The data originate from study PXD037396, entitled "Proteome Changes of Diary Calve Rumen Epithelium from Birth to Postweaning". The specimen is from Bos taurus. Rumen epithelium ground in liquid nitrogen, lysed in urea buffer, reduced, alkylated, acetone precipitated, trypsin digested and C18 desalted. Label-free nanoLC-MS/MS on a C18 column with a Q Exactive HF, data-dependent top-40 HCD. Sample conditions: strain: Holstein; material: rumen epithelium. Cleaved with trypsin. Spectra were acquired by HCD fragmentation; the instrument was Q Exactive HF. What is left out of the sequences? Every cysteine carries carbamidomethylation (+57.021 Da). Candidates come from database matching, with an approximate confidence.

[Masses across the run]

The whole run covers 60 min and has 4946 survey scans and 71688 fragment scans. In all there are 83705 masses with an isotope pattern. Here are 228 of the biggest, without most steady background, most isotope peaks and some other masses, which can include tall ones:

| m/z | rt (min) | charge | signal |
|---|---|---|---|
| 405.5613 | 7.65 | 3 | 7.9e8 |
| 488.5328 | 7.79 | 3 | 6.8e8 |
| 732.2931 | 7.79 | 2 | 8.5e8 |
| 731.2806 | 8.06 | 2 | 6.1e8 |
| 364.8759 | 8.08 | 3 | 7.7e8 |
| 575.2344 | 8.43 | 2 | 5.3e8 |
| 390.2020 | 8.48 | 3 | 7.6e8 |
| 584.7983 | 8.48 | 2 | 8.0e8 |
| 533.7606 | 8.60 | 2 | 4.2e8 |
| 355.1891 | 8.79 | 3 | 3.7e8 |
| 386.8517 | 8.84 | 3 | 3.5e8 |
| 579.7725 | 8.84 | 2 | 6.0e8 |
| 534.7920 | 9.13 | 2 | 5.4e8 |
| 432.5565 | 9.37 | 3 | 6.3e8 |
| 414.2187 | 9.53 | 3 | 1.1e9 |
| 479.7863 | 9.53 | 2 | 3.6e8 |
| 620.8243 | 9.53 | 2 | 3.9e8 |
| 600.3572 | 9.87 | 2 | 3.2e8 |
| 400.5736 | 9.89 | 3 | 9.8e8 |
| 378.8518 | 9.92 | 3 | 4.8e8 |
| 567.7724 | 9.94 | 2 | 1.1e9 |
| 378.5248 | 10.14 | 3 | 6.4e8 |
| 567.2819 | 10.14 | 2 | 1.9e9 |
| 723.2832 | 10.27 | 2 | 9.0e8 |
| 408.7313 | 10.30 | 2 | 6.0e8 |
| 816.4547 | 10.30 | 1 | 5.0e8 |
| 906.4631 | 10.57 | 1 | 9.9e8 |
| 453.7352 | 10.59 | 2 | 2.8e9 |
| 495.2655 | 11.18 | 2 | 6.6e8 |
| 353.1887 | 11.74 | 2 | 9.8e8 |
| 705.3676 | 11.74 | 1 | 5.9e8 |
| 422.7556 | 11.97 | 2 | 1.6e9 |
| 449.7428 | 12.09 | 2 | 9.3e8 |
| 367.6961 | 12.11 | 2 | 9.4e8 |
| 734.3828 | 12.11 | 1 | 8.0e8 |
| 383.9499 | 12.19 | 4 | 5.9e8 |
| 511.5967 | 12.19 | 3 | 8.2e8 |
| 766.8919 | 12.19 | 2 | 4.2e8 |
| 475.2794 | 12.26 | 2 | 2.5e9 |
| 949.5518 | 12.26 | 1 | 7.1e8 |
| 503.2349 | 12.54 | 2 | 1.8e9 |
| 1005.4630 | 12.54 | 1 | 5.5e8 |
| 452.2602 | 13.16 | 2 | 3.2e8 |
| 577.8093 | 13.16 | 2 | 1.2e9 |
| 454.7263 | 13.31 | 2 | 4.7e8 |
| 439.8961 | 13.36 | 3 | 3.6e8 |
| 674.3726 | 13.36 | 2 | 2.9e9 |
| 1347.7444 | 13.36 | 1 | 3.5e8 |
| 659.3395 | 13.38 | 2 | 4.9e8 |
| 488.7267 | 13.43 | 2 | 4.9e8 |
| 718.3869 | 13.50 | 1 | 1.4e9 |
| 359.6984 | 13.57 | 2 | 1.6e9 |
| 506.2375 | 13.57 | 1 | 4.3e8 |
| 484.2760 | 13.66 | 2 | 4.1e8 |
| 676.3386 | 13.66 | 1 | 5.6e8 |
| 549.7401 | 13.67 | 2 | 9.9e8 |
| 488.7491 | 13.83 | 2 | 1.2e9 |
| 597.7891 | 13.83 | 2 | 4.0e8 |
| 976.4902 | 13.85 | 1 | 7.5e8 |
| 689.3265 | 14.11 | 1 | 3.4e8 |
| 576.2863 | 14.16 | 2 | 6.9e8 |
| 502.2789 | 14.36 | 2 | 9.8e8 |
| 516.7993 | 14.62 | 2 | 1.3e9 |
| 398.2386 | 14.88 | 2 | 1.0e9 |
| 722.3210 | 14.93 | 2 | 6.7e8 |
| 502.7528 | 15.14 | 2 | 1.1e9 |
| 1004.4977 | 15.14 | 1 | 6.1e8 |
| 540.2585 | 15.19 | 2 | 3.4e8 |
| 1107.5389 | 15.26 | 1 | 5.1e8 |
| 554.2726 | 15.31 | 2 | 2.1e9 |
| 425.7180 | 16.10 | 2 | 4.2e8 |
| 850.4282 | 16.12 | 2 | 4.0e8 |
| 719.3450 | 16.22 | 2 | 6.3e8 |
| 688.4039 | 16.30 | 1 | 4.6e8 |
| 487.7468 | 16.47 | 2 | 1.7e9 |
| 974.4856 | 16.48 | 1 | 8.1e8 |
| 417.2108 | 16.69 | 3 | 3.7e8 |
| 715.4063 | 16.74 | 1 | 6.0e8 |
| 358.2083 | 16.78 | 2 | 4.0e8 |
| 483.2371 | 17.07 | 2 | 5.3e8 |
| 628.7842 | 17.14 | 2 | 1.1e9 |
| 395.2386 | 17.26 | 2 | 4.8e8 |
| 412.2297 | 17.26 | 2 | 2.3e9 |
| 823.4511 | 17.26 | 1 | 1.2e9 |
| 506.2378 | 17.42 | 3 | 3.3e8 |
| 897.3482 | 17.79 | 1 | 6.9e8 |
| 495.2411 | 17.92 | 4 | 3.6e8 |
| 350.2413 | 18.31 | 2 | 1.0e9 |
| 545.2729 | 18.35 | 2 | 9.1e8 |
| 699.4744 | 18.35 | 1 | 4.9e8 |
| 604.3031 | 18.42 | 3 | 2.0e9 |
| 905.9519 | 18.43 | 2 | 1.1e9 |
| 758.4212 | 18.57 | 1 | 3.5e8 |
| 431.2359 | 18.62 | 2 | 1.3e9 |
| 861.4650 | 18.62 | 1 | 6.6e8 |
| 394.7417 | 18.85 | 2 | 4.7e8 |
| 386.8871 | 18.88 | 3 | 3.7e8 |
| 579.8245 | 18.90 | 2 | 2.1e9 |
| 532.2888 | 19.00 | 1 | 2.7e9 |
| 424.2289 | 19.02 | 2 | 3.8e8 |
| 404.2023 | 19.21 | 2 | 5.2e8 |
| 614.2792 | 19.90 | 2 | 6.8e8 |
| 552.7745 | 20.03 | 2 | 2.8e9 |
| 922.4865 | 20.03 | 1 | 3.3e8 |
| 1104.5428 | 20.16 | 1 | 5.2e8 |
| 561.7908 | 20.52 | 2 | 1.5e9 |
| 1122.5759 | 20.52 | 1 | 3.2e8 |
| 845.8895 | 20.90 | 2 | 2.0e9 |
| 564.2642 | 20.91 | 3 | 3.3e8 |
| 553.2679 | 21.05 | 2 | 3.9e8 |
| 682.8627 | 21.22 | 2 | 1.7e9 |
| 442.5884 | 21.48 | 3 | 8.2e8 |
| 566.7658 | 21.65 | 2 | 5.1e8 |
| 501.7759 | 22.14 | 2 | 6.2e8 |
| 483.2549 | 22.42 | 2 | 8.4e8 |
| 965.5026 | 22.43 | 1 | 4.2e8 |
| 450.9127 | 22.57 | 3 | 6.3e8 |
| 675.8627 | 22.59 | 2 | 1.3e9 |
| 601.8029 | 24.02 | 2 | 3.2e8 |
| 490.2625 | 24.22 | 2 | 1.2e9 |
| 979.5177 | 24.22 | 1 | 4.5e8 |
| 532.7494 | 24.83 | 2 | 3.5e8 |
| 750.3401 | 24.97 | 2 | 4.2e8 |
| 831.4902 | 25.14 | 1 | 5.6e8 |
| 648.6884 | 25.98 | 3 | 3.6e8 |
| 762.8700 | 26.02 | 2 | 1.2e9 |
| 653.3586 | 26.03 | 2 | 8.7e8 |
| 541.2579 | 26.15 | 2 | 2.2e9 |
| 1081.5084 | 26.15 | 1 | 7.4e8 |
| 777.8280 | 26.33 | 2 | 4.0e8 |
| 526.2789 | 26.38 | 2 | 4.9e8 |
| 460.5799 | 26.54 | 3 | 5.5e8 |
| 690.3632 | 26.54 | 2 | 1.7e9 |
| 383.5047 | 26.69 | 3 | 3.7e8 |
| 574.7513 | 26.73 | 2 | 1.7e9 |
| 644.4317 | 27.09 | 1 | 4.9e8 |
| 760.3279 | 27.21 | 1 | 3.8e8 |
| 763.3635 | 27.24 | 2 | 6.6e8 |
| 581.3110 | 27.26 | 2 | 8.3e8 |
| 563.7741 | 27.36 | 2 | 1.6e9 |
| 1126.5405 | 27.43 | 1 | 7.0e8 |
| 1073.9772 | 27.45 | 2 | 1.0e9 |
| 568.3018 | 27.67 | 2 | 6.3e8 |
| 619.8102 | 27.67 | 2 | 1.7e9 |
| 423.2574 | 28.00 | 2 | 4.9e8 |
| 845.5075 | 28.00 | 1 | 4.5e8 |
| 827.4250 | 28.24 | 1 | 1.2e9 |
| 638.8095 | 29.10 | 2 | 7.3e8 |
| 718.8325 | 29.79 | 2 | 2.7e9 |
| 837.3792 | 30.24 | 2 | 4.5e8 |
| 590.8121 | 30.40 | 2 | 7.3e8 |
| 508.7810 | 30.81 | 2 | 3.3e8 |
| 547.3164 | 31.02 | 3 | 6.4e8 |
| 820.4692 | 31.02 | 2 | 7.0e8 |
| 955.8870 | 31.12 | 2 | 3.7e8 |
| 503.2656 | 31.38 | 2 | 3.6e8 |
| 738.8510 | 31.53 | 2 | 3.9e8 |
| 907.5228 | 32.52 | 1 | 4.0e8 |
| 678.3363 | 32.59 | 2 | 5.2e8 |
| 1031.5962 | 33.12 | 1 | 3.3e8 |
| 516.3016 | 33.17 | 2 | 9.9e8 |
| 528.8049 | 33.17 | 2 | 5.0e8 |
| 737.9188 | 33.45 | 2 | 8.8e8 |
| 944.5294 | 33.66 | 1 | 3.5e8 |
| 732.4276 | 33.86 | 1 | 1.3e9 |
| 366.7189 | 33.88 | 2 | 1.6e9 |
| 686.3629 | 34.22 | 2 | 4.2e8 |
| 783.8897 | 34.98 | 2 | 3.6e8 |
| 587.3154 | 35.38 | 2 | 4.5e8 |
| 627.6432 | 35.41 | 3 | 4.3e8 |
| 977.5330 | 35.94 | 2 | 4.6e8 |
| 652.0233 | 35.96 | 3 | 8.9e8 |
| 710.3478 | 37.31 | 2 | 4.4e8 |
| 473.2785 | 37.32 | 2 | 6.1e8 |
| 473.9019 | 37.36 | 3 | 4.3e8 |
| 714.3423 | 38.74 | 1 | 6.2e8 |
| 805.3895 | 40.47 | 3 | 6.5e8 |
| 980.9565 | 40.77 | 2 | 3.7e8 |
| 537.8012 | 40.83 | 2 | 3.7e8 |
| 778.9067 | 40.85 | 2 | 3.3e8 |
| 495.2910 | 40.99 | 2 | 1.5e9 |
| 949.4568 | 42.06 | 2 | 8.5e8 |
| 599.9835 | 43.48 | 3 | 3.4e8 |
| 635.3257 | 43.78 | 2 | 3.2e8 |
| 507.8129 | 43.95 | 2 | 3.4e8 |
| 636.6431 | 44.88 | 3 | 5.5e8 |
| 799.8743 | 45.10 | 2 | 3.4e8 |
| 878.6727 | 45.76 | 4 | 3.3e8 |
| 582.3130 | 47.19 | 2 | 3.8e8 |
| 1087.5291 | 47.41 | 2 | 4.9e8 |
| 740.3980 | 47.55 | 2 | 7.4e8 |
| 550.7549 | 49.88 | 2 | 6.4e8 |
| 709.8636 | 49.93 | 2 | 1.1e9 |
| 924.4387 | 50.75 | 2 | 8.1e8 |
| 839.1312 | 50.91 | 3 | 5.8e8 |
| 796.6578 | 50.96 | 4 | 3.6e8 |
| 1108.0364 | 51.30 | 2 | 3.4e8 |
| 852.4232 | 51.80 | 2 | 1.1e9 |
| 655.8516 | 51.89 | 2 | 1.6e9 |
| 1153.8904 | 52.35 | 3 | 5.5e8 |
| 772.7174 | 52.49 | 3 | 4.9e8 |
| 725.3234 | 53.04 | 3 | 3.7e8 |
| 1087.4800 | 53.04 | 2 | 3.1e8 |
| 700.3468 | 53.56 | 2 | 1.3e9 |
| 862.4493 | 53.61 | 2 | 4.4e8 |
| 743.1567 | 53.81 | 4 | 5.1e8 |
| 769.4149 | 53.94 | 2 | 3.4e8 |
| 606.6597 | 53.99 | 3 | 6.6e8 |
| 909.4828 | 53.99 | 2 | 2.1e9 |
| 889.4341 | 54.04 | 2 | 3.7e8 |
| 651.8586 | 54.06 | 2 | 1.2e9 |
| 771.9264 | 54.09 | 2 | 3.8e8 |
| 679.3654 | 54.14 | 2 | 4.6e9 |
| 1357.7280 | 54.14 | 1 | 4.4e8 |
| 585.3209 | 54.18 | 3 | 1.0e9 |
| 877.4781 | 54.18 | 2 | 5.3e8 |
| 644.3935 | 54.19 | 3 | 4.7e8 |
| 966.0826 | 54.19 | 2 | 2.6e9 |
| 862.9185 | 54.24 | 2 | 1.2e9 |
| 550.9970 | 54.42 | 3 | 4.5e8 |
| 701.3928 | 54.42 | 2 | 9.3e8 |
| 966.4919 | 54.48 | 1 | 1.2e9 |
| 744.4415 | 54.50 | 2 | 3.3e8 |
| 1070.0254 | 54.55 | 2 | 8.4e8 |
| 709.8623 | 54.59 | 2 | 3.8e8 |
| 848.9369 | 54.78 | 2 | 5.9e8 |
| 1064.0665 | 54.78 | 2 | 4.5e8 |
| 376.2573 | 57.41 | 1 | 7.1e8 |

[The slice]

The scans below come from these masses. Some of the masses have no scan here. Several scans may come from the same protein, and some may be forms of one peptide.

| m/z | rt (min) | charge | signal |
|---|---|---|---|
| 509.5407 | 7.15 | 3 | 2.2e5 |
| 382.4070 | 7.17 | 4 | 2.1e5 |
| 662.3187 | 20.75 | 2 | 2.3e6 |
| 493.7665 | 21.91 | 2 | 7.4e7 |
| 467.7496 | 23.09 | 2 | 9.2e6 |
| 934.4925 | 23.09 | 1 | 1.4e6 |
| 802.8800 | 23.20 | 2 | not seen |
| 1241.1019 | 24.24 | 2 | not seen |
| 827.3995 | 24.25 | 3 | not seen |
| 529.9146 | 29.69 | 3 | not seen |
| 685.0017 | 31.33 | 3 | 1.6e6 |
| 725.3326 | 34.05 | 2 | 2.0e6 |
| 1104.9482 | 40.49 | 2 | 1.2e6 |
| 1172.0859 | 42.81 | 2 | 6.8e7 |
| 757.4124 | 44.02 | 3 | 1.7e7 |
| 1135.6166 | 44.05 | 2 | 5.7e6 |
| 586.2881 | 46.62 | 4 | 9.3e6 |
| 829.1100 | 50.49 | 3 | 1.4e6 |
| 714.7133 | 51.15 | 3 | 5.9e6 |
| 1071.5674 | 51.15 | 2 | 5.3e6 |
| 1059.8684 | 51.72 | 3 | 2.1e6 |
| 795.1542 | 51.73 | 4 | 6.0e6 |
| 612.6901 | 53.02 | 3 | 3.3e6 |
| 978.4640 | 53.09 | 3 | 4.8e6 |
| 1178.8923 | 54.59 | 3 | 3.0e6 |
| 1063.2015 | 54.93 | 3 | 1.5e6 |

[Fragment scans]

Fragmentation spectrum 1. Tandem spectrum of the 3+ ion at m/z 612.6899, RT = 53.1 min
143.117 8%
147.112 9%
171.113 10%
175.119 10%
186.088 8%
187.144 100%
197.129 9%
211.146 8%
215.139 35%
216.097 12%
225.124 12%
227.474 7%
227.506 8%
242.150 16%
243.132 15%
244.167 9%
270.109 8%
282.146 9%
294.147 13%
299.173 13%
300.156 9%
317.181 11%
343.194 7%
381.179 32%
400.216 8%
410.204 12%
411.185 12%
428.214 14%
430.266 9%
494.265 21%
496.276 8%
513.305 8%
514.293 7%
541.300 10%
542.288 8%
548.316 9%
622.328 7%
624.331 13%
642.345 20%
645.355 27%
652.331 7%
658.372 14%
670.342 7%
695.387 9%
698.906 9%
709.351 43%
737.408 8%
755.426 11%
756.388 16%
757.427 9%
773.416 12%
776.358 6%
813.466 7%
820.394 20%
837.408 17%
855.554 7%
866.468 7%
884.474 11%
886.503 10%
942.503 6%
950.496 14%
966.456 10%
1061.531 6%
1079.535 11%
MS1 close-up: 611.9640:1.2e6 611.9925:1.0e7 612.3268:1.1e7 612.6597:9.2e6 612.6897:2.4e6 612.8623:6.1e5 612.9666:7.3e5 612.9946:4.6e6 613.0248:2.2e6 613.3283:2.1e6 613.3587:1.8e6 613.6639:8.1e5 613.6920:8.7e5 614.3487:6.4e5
Interpreted peaks: 175.119 -> y_1; 548.316 -> y_4; 695.387 -> y_5; 698.906 -> y_11++; 813.466 -> y_14++; 211.146 -> b_2
Sequences that fit:
1. LPASAPILLQHFPLYR 90%
Protein: Metallophosphoesterase 1 (MPPE1, A0A3Q1MCX7)

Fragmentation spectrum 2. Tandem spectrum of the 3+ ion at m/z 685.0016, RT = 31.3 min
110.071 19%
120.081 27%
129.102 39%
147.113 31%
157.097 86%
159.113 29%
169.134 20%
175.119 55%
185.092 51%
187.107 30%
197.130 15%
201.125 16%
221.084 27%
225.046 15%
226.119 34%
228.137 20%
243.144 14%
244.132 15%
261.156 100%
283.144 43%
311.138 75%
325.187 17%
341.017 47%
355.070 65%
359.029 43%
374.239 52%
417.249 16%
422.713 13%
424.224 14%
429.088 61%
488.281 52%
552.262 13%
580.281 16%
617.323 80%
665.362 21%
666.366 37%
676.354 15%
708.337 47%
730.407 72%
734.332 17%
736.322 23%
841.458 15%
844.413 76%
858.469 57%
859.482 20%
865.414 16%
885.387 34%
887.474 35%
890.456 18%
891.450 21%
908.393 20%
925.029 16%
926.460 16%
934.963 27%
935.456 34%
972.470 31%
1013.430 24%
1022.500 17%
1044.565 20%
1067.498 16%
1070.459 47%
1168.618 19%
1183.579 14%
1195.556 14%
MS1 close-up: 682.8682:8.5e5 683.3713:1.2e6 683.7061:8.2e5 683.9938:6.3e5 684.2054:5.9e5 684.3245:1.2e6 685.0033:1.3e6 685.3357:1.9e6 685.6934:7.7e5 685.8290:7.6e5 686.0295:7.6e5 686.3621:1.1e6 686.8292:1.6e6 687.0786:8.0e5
Interpreted peaks: 175.119 -> y_1; 417.249 -> y_3; 488.281 -> y_4; 617.323 -> y_5; 730.407 -> y_6; 858.469 -> y_7; 934.963 -> y_16++; 185.092 -> b_2; 1067.498 -> b_10; 1195.556 -> b_11; 841.458 -> y_7-NH3; 926.460 -> y_16-NH3++; 157.097 -> a_2; 110.071 -> immonium H
Sequences that fit:
1. SPPGPHYETTQQLEALER 90%
Protein: Laminin subunit alpha-5 (LAMA5, A0A3Q1MA79)

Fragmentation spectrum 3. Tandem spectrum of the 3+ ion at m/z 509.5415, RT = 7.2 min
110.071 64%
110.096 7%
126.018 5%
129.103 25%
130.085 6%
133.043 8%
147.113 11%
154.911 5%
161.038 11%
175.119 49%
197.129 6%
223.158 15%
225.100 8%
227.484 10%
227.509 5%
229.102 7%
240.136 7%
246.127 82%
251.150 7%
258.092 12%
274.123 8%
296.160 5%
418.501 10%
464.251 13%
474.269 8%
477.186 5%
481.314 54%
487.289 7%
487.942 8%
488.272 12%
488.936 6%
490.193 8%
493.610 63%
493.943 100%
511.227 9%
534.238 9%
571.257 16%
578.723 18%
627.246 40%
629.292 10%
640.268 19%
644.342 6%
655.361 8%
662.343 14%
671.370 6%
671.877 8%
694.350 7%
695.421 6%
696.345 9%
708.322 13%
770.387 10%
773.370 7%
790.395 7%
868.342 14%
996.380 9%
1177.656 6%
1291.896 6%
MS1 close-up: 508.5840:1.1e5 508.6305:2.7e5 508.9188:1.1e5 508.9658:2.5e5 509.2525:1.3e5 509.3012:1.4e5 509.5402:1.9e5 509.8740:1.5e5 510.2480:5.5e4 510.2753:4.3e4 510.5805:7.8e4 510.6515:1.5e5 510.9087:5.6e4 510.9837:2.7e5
Interpreted peaks: 175.119 -> y_1; 571.257 -> y_5; 708.322 -> y_6; 868.342 -> y_7; 578.723 -> y_9++; 627.246 -> y_10++; 418.501 -> y_10+++; 274.123 -> b_2; 490.193 -> y_8-NH3++; 133.043 -> a_1; 246.127 -> a_2; 110.071 -> immonium H
Sequences that fit:
1. CIPCQCHGHSDR 99%
Protein: Laminin subunit alpha-5 (LAMA5, A0A3Q1MA79)
Likely interfering peptide: HSGASAEVQKEEEK, charge 3, m/z 510.25; its peaks: 147.113 -> y_1; 511.227 -> b_6; 534.238 -> y_4; 640.268 -> b_7; 790.395 -> y_6

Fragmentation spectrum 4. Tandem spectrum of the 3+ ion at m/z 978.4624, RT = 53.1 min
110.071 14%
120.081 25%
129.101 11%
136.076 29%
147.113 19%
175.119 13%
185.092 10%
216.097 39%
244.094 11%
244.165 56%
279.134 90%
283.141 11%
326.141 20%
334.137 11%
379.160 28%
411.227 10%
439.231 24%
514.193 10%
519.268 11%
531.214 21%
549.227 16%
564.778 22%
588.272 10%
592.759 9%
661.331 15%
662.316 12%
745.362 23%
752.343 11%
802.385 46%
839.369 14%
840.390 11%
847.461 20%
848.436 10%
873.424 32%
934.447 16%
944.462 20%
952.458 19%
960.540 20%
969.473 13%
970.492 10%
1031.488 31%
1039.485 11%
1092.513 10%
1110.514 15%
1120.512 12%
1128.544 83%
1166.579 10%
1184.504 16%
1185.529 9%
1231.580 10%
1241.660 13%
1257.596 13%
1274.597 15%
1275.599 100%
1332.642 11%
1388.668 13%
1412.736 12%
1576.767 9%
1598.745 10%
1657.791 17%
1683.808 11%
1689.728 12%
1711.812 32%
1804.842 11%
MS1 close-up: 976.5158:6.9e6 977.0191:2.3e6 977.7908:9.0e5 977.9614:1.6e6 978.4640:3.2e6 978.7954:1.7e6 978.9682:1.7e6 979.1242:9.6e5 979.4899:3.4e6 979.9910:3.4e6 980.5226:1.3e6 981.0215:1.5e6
Interpreted peaks: 175.119 -> y_1; 519.268 -> y_4; 745.362 -> y_6; 802.385 -> y_7; 873.424 -> y_8; 944.462 -> y_9; 1031.488 -> y_10; 1128.544 -> y_11; 564.778 -> y_11++; 1275.599 -> y_12; 1332.642 -> y_13; 1657.791 -> y_16; 1274.597 -> b_11; 1110.514 -> y_11-H2O; 1257.596 -> y_12-H2O; 185.092 -> internal-PS; 110.071 -> immonium H; 120.081 -> immonium F; 136.076 -> immonium Y
Sequences that fit:
1. SGDNCLLYTHLPLDGFPSAAGPEALCR isolated at M+2 80%
2. SGDN[Deamidated]CLLYTHLPLDGFPSAAGPEALCR isolated at M+1 5%
A deamidated peptide is hard to tell from a heavier isotope of the unmodified one.
Protein: Laminin subunit alpha-5 (LAMA5, A0A3Q1MA79)

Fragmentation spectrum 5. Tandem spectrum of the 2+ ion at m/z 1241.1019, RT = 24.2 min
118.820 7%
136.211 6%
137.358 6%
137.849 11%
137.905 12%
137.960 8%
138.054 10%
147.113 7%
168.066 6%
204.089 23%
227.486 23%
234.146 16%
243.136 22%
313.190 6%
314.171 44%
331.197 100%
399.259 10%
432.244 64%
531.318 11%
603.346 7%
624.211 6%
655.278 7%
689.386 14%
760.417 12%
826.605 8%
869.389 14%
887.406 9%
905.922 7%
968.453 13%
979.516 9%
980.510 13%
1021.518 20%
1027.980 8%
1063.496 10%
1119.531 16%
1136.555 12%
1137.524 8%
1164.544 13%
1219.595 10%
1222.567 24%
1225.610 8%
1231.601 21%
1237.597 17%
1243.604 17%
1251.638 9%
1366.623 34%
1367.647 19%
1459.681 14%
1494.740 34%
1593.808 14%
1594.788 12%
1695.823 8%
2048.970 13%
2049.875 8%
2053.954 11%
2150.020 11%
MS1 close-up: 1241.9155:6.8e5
Interpreted peaks: 147.113 -> y_1; 234.146 -> y_2; 331.197 -> y_3; 432.244 -> y_4; 531.318 -> y_5; 689.386 -> y_7; 760.417 -> y_8; 1021.518 -> y_11; 1136.555 -> y_12; 1237.597 -> y_13; 1366.623 -> y_14; 1494.740 -> y_15; 1593.808 -> y_16; 2053.954 -> y_20; 1119.531 -> y_22++; 243.136 -> b_2; 314.171 -> b_3; 887.406 -> b_8; 1243.604 -> b_11; 1459.681 -> b_13; 2048.970 -> b_20; 2150.020 -> b_21; 313.190 -> y_3-H2O; 1219.595 -> y_13-H2O; 869.389 -> b_8-H2O; 968.453 -> b_9-H2O; 1225.610 -> b_11-H2O; 1231.601 -> parent-H2O++
Sequences that fit:
1. LEAIEDDTVKETDSSSASAVTPSK isolated at M+1 99%
Protein: Ubiquitin carboxyl-terminal hydrolase 14 (USP14, Q0IIF7)

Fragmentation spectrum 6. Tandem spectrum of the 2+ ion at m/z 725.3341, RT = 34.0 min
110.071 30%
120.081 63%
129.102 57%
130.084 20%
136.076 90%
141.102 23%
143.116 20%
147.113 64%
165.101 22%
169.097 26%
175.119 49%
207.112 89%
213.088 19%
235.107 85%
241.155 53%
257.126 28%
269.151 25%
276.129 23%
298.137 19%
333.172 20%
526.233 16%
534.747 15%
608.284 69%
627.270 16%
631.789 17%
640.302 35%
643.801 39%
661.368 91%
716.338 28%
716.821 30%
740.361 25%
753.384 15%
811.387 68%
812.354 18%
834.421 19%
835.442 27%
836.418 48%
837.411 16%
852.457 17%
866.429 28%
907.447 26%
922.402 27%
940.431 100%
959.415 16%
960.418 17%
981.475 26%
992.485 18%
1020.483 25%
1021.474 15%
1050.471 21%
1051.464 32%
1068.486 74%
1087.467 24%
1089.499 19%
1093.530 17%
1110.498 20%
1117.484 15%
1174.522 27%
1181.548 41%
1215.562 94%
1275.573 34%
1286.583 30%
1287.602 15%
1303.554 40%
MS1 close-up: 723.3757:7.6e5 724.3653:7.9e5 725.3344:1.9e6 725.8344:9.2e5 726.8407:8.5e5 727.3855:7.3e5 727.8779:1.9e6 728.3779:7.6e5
Interpreted peaks: no assignments
Sequences that fit: no peptide assigned

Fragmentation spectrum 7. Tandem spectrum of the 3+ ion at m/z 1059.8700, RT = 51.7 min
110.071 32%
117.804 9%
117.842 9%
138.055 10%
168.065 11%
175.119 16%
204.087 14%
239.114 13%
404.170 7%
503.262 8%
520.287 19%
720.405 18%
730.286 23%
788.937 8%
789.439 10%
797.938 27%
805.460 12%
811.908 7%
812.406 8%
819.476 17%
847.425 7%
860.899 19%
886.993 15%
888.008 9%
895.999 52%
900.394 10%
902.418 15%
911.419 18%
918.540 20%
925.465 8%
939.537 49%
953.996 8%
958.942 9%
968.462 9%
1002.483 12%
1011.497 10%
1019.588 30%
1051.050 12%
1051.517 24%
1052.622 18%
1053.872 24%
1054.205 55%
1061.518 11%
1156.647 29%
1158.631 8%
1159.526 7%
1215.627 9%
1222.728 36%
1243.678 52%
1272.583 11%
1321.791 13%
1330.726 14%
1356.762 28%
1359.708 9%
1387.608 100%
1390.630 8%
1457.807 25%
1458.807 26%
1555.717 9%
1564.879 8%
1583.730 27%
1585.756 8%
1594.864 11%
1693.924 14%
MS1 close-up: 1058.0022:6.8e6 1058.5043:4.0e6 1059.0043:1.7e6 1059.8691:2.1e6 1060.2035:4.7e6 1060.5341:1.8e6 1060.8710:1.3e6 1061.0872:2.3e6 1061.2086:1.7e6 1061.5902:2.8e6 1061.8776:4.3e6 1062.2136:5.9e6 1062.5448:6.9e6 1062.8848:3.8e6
Interpreted peaks: 175.119 -> y_1; 520.287 -> y_4; 720.405 -> y_6; 819.476 -> y_7; 918.540 -> y_8; 1019.588 -> y_9; 1156.647 -> y_10; 1243.678 -> y_11; 1356.762 -> y_12; 1457.807 -> y_13; 1594.864 -> y_14; 797.938 -> y_14++; 1693.924 -> y_15; 895.999 -> y_16++; 404.170 -> b_3; 730.286 -> b_6; 900.394 -> b_8; 1272.583 -> b_11; 1387.608 -> b_12; 1583.730 -> b_14; 860.899 -> b_15++; 911.419 -> b_16++; 503.262 -> y_4-NH3; 788.937 -> y_14-H2O++; 886.993 -> y_16-H2O++; 902.418 -> b_16-H2O++; 1002.483 -> b_18-H2O++; 1053.872 -> parent-H2O+++; 239.114 -> internal-HT; 110.071 -> immonium H; 789.439 -> y_14-H2O++ 13C; 1054.205 -> parent-H2O+++ 13C; 1458.807 -> y_13 13C
Sequences that fit:
1. SCRPNDVACVLDPVHTISHTVVSLPTFR 99%
Protein: Fibulin-1 (FBLN1, A0A3Q1MJB2)

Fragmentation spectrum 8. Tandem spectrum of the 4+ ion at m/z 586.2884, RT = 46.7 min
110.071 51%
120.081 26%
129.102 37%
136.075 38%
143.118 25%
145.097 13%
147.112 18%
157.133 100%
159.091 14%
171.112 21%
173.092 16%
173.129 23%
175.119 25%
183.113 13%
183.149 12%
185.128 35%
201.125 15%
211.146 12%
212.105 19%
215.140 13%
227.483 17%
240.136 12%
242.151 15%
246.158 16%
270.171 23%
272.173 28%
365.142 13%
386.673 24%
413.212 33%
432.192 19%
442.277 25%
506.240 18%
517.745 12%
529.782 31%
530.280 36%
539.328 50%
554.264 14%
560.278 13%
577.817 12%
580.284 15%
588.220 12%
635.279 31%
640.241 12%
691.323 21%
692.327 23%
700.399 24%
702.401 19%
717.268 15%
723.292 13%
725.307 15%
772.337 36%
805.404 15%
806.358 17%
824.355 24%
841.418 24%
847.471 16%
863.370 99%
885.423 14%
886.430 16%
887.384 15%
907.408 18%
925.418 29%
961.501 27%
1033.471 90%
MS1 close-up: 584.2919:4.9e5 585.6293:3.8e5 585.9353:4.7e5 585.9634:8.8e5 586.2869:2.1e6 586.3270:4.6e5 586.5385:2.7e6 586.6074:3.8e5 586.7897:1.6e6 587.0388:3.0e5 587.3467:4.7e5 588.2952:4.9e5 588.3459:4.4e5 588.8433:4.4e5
Interpreted peaks: 147.112 -> y_1; 413.212 -> y_3; 560.278 -> y_4; 691.323 -> y_5; 806.358 -> y_6; 863.370 -> y_7; 432.192 -> y_7++; 1033.471 -> y_9; 185.128 -> b_2; 725.307 -> b_6; 925.418 -> b_8; 129.102 -> y_1-H2O; 907.408 -> b_8-H2O; 554.264 -> b_10-H2O++; 157.133 -> a_2; 242.151 -> internal-AIG; 110.071 -> immonium H; 120.081 -> immonium F
Sequences that fit:
1. ALCNHEVTVTAIGIGDMFHEK 99%
Protein: Collagen alpha-2(VI) chain (COL6A2, A0AAA9TXG2)
Likely interfering peptide: KQELEEILHEMEAR, charge 3, m/z 585.63; its peaks: 175.119 -> y_1; 246.158 -> y_2; 506.240 -> y_4; 635.279 -> y_5; 772.337 -> y_6; 885.423 -> y_7

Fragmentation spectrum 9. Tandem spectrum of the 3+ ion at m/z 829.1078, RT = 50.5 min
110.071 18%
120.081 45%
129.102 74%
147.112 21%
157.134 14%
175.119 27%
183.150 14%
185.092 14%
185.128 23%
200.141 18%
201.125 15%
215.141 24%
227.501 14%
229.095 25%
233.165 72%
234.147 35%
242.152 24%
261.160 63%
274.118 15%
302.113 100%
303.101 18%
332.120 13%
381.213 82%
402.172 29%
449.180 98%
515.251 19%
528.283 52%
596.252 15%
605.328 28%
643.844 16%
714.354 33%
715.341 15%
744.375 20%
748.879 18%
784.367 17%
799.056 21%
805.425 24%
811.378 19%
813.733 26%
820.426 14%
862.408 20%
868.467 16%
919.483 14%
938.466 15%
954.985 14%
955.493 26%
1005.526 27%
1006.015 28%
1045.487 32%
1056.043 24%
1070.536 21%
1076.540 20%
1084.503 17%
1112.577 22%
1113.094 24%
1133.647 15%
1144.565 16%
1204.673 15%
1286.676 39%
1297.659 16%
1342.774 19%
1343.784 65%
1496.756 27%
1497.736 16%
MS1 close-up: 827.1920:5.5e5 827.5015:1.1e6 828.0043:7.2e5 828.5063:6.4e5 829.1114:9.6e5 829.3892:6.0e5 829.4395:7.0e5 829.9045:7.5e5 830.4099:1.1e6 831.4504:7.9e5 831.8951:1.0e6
Interpreted peaks: 175.119 -> y_1; 868.467 -> y_7; 1070.536 -> y_9; 1297.659 -> y_11; 1496.756 -> y_13; 748.879 -> y_13++; 805.425 -> y_14++; 919.483 -> y_16++; 954.985 -> y_17++; 1005.526 -> y_18++; 1056.043 -> y_19++; 1112.577 -> y_20++; 261.160 -> b_2; 233.165 -> a_2; 110.071 -> immonium H; 120.081 -> immonium F; 955.493 -> y_17++ 13C
Sequences that fit:
1. IFLTTAEVIAQQVSDKHLEEGR isolated at M+1 99%
Protein: Malic enzyme (ME1, A0A3Q1MWC7)

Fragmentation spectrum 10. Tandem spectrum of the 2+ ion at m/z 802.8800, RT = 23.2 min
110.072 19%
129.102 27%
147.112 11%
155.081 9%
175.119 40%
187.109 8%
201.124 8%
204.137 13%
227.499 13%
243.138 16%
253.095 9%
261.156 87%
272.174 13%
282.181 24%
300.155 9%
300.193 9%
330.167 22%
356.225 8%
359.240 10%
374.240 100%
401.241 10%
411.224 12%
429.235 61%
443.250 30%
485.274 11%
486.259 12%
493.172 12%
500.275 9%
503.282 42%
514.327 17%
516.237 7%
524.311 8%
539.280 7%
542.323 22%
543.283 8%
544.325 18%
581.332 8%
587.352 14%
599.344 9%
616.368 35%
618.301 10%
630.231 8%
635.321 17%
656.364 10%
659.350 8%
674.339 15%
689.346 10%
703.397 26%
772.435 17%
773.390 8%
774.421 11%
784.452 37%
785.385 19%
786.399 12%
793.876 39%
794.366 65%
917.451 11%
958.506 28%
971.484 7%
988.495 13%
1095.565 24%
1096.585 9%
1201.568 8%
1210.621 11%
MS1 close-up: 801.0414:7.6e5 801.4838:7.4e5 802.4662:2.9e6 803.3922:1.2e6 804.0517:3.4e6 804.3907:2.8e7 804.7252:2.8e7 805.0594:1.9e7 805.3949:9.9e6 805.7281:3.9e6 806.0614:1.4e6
Interpreted peaks: 175.119 -> y_1; 544.325 -> y_4; 659.350 -> y_5; 772.435 -> y_6; 958.506 -> y_7; 1095.565 -> y_8; 674.339 -> y_10++; 539.280 -> y_8-H2O++; 493.172 -> b_4-NH3; 630.231 -> b_5-NH3; 793.876 -> parent-H2O++; 794.366 -> parent-NH3++; 110.072 -> immonium H
Sequences that fit:
1. QEHDHWLDQQLR 99%
Protein: Serine/threonine-protein phosphatase CPPED1 (CPPED1, Q58DC0)

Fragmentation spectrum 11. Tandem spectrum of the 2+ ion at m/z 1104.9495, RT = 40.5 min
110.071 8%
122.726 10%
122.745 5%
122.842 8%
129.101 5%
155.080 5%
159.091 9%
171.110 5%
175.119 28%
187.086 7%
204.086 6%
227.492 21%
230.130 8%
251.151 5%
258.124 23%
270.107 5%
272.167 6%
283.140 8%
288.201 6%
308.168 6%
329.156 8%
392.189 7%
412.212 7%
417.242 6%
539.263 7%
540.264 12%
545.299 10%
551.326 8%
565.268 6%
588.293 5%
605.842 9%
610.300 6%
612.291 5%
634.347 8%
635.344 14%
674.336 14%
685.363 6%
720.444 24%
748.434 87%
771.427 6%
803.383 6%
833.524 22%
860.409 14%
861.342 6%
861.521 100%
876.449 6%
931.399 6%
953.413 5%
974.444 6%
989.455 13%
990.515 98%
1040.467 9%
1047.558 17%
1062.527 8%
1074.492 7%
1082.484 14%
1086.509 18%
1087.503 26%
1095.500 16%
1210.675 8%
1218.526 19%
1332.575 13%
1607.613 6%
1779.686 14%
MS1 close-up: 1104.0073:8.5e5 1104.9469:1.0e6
Interpreted peaks: 175.119 -> y_1; 288.201 -> y_2; 417.242 -> y_3; 545.299 -> y_4; 674.336 -> y_5; 860.409 -> y_6; 989.455 -> y_7; 1218.526 -> y_10; 1332.575 -> y_11; 1607.613 -> y_13; 1779.686 -> y_15; 258.124 -> b_2; 329.156 -> b_3; 230.130 -> a_2; 159.091 -> immonium W
Sequences that fit:
1. AWATGDCDNGGDEWEQEIR 99%
Protein: Serine/threonine-protein phosphatase CPPED1 (CPPED1, Q58DC0)

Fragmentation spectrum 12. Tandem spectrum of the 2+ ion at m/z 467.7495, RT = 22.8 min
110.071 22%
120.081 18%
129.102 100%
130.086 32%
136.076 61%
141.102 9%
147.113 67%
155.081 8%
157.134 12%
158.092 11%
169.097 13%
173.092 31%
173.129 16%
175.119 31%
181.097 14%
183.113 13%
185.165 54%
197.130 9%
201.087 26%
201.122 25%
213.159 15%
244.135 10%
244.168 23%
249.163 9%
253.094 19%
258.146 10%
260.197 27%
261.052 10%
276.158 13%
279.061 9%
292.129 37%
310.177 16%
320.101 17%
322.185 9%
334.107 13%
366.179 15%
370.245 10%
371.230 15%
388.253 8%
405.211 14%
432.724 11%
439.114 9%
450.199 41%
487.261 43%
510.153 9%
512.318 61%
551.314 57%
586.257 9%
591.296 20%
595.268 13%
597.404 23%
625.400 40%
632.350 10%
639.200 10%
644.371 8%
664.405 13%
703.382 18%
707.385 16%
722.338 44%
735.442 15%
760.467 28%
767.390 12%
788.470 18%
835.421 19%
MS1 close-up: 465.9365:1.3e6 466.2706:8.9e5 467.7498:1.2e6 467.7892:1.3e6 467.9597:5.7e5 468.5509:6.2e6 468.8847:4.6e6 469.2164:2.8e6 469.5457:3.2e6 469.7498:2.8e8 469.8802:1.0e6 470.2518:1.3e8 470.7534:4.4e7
Interpreted peaks: 147.113 -> y_1; 276.158 -> y_2; 591.296 -> y_5; 722.338 -> y_6; 835.421 -> y_7; 213.159 -> b_2; 129.102 -> y_1-H2O; 130.086 -> y_1-NH3; 258.146 -> y_2-H2O; 371.230 -> y_3-H2O; 185.165 -> a_2; 334.107 -> internal-MSD
Sequences that fit:
1. VLMSDIEK 99%
Protein: Malic enzyme (ME1, A0A3Q1MWC7)

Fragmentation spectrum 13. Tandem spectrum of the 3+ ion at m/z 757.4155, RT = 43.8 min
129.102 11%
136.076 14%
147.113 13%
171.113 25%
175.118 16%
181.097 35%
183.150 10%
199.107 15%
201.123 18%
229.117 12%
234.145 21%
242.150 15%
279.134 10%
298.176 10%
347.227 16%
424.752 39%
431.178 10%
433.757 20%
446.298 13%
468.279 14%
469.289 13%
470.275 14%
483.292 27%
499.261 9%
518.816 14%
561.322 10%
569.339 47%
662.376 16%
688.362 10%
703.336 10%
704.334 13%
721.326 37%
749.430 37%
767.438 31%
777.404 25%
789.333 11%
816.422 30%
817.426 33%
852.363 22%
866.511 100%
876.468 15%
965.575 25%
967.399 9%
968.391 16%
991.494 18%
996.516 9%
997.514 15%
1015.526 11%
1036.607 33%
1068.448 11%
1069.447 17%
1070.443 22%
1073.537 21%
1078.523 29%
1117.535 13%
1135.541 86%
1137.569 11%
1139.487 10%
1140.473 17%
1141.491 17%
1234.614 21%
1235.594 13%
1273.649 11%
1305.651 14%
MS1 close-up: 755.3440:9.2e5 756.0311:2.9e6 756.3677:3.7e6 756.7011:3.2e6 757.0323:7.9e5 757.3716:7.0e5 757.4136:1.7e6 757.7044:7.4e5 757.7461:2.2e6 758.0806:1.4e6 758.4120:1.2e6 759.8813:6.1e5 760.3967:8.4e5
Interpreted peaks: 147.113 -> y_1; 234.145 -> y_2; 347.227 -> y_3; 446.298 -> y_4; 561.322 -> y_5; 662.376 -> y_6; 777.404 -> y_7; 876.468 -> y_8; 991.494 -> y_9; 1078.523 -> y_10; 1135.541 -> y_11; 1234.614 -> y_12; 1305.651 -> y_13; 470.275 -> b_4; 569.339 -> b_5; 767.438 -> b_7; 866.511 -> b_8; 433.757 -> b_8++; 965.575 -> b_9; 483.292 -> b_9++; 1036.607 -> b_10; 518.816 -> b_10++; 129.102 -> y_1-H2O; 1117.535 -> y_11-H2O; 749.430 -> b_7-H2O; 424.752 -> b_8-H2O++; 171.113 -> internal-VA; 181.097 -> internal-PT-H2O; 199.107 -> internal-PT; 201.123 -> internal-TV; 298.176 -> internal-VPT; 431.178 -> internal-DVDT; 468.279 -> internal-PTVVA
Sequences that fit:
1. KQNVVPTVVAVGSDVDTDVLSK 99%
Protein: Collagen alpha-2(VI) chain (COL6A2, A0AAA9TXG2)

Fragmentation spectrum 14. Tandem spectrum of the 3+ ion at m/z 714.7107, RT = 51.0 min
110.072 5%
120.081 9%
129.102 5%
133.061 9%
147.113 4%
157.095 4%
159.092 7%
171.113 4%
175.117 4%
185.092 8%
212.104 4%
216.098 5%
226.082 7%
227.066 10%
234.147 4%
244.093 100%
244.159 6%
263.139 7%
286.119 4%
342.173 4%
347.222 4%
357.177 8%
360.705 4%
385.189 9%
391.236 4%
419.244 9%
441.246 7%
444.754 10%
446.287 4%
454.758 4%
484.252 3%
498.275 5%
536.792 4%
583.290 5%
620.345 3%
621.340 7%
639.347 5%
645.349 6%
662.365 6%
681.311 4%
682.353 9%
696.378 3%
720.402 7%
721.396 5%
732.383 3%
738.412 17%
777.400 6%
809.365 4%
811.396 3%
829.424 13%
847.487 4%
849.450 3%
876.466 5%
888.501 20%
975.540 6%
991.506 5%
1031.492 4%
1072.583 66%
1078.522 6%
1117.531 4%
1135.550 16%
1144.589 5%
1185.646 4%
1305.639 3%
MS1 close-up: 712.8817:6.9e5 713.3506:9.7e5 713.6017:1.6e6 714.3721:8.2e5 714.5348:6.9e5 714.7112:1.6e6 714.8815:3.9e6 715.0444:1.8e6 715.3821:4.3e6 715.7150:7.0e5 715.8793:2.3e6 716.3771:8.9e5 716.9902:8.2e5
Relative to scan 13, this peptide measures about 128.11 Da lighter. Recurring here: that scan's y_3, y_6, y_7, y_8, y_9, y_10, y_11 and y_13. Moved by the same mass: that scan's b_8 to 738.412 (b_7 here).
Interpreted peaks: 147.113 -> y_1; 234.147 -> y_2; 347.222 -> y_3; 662.365 -> y_6; 777.400 -> y_7; 876.466 -> y_8; 991.506 -> y_9; 1078.522 -> y_10; 1135.550 -> y_11; 1305.639 -> y_13; 342.173 -> b_3; 441.246 -> b_4; 639.347 -> b_6; 738.412 -> b_7; 129.102 -> y_1-H2O; 645.349 -> y_6-NH3; 1117.531 -> y_11-H2O; 226.082 -> b_2-NH3; 621.340 -> b_6-H2O; 720.402 -> b_7-H2O; 721.396 -> b_7-NH3
Sequences that fit:
1. QNVVPTVVAVGSDVDTDVLSK 99%
Protein: Collagen alpha-2(VI) chain (COL6A2, A0AAA9TXG2)

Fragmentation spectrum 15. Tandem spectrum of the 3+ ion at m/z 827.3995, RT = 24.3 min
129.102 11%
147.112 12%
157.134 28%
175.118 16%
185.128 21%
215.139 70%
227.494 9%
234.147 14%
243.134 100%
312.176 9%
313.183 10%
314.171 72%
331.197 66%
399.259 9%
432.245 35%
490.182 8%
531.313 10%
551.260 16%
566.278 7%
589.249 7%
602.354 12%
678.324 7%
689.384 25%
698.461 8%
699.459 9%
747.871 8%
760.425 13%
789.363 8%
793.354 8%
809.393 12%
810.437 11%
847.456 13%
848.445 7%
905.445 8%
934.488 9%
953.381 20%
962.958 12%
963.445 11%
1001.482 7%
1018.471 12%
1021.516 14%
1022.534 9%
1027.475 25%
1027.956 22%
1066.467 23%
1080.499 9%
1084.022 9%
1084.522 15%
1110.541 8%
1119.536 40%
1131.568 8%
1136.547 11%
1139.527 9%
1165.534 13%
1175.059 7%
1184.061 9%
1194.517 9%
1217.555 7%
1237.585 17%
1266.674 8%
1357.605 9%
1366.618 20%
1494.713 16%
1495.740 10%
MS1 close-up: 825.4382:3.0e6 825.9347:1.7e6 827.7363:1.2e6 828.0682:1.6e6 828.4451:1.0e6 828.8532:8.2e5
Interpreted peaks: 147.112 -> y_1; 234.147 -> y_2; 331.197 -> y_3; 432.245 -> y_4; 531.313 -> y_5; 602.354 -> y_6; 689.384 -> y_7; 760.425 -> y_8; 847.456 -> y_9; 934.488 -> y_10; 1021.516 -> y_11; 1136.547 -> y_12; 1237.585 -> y_13; 1366.618 -> y_14; 1494.713 -> y_15; 747.871 -> y_15++; 905.445 -> y_18++; 962.958 -> y_19++; 1027.475 -> y_20++; 1084.022 -> y_21++; 1119.536 -> y_22++; 1184.061 -> y_23++; 243.134 -> b_2; 314.171 -> b_3; 129.102 -> y_1-H2O; 313.183 -> y_3-H2O; 1018.471 -> y_20-H2O++; 1110.541 -> y_22-H2O++; 1175.059 -> y_23-H2O++; 215.139 -> a_2; 157.134 -> internal-AI-CO; 185.128 -> internal-AI; 1084.522 -> y_21++ 13C
Sequences that fit:
1. LEAIEDDTVKETDSSSASAVTPSK 99%
Protein: Ubiquitin carboxyl-terminal hydrolase 14 (USP14, Q0IIF7)
Likely interfering peptide: SGSEEVLCDSCIGNK, charge 2, m/z 827.85; its peaks: 490.182 -> b_5; 589.249 -> b_6; 678.324 -> y_6; 793.354 -> y_7; 953.381 -> y_8; 1066.467 -> y_9; 1165.534 -> y_10

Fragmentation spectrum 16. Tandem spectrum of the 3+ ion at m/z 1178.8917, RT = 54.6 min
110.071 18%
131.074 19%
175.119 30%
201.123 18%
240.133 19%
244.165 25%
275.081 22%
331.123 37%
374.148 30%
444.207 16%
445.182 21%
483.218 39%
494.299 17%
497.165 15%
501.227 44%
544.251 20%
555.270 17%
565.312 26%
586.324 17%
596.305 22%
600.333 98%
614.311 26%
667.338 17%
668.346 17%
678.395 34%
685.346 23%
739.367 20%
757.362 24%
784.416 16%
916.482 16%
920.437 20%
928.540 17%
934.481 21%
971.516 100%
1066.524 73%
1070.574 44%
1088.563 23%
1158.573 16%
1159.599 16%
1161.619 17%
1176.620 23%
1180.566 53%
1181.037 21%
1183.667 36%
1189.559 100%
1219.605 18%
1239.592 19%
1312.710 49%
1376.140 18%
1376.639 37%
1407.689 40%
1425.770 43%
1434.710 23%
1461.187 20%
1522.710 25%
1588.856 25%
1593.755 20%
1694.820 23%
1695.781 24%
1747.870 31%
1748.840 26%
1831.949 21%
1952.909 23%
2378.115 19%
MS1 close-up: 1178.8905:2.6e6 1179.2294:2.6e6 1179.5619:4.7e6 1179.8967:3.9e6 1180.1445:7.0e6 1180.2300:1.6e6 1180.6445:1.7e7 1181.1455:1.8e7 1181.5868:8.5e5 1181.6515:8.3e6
Interpreted peaks: 175.119 -> y_1; 565.312 -> y_4; 678.395 -> y_5; 928.540 -> y_7; 1088.563 -> y_8; 1219.605 -> y_9; 1407.689 -> y_11; 1522.710 -> y_12; 1593.755 -> y_13; 1694.820 -> y_14; 1952.909 -> y_16; 2378.115 -> y_21; 1189.559 -> y_21++; 1376.140 -> y_24++; 1461.187 -> y_26++; 331.123 -> b_4; 444.207 -> b_5; 501.227 -> b_6; 614.311 -> b_7; 685.346 -> b_8; 784.416 -> b_9; 1180.566 -> y_21-H2O++; 1181.037 -> y_21-NH3++; 483.218 -> b_6-H2O; 596.305 -> b_7-H2O; 667.338 -> b_8-H2O; 586.324 -> a_7; 240.133 -> internal-PAA; 275.081 -> internal-CN; 374.148 -> internal-VCN; 110.071 -> immonium H; 1376.639 -> y_24++ 13C
Sequences that fit:
1. SAGDLGIAVCNVPAASVEETADSTMCHILNLYR 99%
Protein: C-terminal binding protein 1 (CTBP1, A0A3Q1M504)

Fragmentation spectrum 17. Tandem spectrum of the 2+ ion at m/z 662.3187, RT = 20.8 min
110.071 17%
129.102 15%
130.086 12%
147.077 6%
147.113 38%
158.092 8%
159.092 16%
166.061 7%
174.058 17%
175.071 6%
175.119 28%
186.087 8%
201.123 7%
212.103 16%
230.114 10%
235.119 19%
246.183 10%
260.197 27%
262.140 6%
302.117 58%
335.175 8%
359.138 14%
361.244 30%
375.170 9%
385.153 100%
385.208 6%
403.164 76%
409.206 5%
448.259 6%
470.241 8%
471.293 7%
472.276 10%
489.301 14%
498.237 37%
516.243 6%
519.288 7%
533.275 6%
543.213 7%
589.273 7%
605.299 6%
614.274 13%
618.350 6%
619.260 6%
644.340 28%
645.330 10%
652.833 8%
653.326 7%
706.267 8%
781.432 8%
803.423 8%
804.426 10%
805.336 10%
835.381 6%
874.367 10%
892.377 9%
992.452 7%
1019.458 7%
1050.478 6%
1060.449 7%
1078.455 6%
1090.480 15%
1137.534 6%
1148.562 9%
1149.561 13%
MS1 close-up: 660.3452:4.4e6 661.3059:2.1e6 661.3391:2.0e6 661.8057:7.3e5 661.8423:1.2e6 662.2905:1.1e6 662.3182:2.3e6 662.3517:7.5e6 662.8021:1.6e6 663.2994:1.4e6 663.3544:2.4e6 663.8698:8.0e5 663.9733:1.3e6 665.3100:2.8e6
Interpreted peaks: 147.113 -> y_1; 246.183 -> y_2; 519.288 -> y_4; 618.350 -> y_5; 781.432 -> y_6; 1149.561 -> y_10; 175.071 -> b_2; 543.213 -> b_6; 706.267 -> b_7; 805.336 -> b_8; 892.377 -> b_9; 1078.455 -> b_10; 589.273 -> b_11++; 129.102 -> y_1-H2O; 130.086 -> y_1-NH3; 874.367 -> b_9-H2O; 1060.449 -> b_10-H2O; 147.077 -> a_2; 653.326 -> parent-H2O++; 110.071 -> immonium H; 159.092 -> immonium W
Sequences that fit:
1. SSSSGHYVSWVK 99%
Protein: Ubiquitin carboxyl-terminal hydrolase 14 (USP14, Q0IIF7)

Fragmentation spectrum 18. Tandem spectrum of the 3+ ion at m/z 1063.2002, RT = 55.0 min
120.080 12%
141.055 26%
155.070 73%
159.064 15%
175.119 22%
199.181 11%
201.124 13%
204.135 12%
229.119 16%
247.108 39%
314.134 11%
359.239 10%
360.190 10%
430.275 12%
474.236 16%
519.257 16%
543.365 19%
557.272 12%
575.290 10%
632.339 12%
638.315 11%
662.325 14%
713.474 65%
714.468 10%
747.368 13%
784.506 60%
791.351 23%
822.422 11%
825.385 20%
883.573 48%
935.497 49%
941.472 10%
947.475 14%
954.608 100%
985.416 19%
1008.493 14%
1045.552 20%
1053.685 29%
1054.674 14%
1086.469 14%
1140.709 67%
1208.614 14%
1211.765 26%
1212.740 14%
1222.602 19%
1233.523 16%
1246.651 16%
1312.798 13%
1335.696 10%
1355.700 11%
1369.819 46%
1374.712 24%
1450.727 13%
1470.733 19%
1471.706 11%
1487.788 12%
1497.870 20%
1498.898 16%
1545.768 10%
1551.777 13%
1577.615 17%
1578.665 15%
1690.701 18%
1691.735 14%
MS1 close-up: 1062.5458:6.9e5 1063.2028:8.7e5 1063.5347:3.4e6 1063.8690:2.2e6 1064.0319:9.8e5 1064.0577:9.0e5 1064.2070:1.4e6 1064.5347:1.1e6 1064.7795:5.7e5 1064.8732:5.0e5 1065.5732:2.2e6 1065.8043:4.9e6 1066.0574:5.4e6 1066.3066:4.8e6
Interpreted peaks: 175.119 -> y_1; 359.239 -> y_3; 430.275 -> y_4; 543.365 -> y_5; 713.474 -> y_7; 784.506 -> y_8; 883.573 -> y_9; 954.608 -> y_10; 1053.685 -> y_11; 1140.709 -> y_12; 1211.765 -> y_13; 1312.798 -> y_14; 1369.819 -> y_15; 1497.870 -> y_16; 662.325 -> b_5; 825.385 -> b_6; 985.416 -> b_7; 1086.469 -> b_8; 1233.523 -> b_9; 1577.615 -> b_12; 1690.701 -> b_13; 201.124 -> internal-DI-CO; 229.119 -> internal-DI; 120.080 -> immonium F
Sequences that fit:
1. KYQNQYCTFNDDIQGTASVAVAGILAALR 99%
Protein: Malic enzyme (ME1, A0A3Q1MWC7)

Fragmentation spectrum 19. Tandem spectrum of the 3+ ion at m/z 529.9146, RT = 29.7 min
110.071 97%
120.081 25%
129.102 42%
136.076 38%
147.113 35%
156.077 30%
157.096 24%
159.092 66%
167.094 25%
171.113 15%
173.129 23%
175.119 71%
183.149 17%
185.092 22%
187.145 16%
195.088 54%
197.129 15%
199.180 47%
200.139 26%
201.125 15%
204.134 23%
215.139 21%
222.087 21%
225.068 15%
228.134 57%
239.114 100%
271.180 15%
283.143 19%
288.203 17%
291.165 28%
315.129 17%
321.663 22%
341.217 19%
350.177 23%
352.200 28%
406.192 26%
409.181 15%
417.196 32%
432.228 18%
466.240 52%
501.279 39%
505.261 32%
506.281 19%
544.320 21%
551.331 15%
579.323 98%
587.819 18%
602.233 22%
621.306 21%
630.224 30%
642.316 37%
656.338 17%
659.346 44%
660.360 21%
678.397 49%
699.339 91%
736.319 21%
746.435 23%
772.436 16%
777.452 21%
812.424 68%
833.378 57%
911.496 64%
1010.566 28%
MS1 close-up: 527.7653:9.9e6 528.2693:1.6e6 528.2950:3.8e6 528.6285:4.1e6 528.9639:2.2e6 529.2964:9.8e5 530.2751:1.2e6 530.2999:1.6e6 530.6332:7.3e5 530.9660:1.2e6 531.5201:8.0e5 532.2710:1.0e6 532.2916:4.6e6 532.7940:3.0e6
Against scan 10, the neutral mass is about 17.02 Da lighter. The peaks in common include scan 10's y_1, y_4, y_5 and y_6.
Interpreted peaks: 175.119 -> y_1; 288.203 -> y_2; 544.320 -> y_4; 659.346 -> y_5; 772.436 -> y_6; 630.224 -> b_5; 271.180 -> y_2-NH3; 642.316 -> y_5-NH3; 321.663 -> y_5-NH3++; 602.233 -> a_5; 110.071 -> immonium H; 159.092 -> immonium W
Sequences that fit:
1. [Gln->pyro-Glu]-QEHDHWLDQQLR 99%
Protein: Serine/threonine-protein phosphatase CPPED1 (CPPED1, Q58DC0)

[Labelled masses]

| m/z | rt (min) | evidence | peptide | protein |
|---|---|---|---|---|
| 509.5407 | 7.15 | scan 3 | CIPCQCHGHSDR | LAMA5 |
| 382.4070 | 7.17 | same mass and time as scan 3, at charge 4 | CIPCQCHGHSDR | LAMA5 |
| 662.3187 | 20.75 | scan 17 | SSSSGHYVSWVK | USP14 |
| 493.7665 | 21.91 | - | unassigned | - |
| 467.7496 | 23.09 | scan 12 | VLMSDIEK | ME1 |
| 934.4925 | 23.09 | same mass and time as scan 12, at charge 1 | VLMSDIEK | ME1 |
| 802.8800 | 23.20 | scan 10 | QEHDHWLDQQLR | CPPED1 |
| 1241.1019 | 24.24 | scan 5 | LEAIEDDTVKETDSSSASAVTPSK isolated at M+1 | USP14 |
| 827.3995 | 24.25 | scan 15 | LEAIEDDTVKETDSSSASAVTPSK | USP14 |
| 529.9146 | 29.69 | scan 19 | [Gln->pyro-Glu]-QEHDHWLDQQLR | CPPED1 |
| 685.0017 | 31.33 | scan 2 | SPPGPHYETTQQLEALER | LAMA5 |
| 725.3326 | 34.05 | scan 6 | unassigned | - |
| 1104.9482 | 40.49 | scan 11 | AWATGDCDNGGDEWEQEIR | CPPED1 |
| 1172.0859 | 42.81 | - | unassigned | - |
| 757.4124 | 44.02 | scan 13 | KQNVVPTVVAVGSDVDTDVLSK | COL6A2 |
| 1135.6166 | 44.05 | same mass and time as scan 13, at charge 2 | KQNVVPTVVAVGSDVDTDVLSK | COL6A2 |
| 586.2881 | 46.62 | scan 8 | ALCNHEVTVTAIGIGDMFHEK | COL6A2 |
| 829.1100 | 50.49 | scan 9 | IFLTTAEVIAQQVSDKHLEEGR isolated at M+1 | ME1 |
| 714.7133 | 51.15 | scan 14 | QNVVPTVVAVGSDVDTDVLSK | COL6A2 |
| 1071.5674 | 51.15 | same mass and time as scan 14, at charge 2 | QNVVPTVVAVGSDVDTDVLSK | COL6A2 |
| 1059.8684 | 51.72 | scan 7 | SCRPNDVACVLDPVHTISHTVVSLPTFR | FBLN1 |
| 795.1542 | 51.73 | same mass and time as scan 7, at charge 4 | SCRPNDVACVLDPVHTISHTVVSLPTFR | FBLN1 |
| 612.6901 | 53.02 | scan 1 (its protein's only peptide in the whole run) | LPASAPILLQHFPLYR | MPPE1 (rests on one peptide) |
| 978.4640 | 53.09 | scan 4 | SGDNCLLYTHLPLDGFPSAAGPEALCR isolated at M+2 (uncertain) | LAMA5 |
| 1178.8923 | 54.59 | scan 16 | SAGDLGIAVCNVPAASVEETADSTMCHILNLYR | CTBP1 |
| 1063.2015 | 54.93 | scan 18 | KYQNQYCTFNDDIQGTASVAVAGILAALR | ME1 |

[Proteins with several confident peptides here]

- Scans 2, 3 and 4: 3 peptides of Laminin subunit alpha-5 (LAMA5, A0A3Q1MA79). These scans cover residues 1035-1061, 1851-1862 and 2212-2229 of its 3686 residues.
- Scans 5, 15 and 17: 2 peptides of Ubiquitin carboxyl-terminal hydrolase 14 (USP14, Q0IIF7). These scans cover residues 215-238 and 430-441 of its 494 residues.
- Scans 8, 13 and 14: 3 peptides of Collagen alpha-2(VI) chain (COL6A2, A0AAA9TXG2). These scans cover residues 754-774 and 974-995 of its 1027 residues.
- Scans 9, 12 and 18: 3 peptides of Malic enzyme (ME1, A0A3Q1MWC7). These scans cover residues 86-93, 255-283 and 474-495 of its 568 residues.
- Scans 10, 11 and 19: 2 peptides of Serine/threonine-protein phosphatase CPPED1 (CPPED1, Q58DC0). These scans cover residues 48-66 and 179-190 of its 313 residues.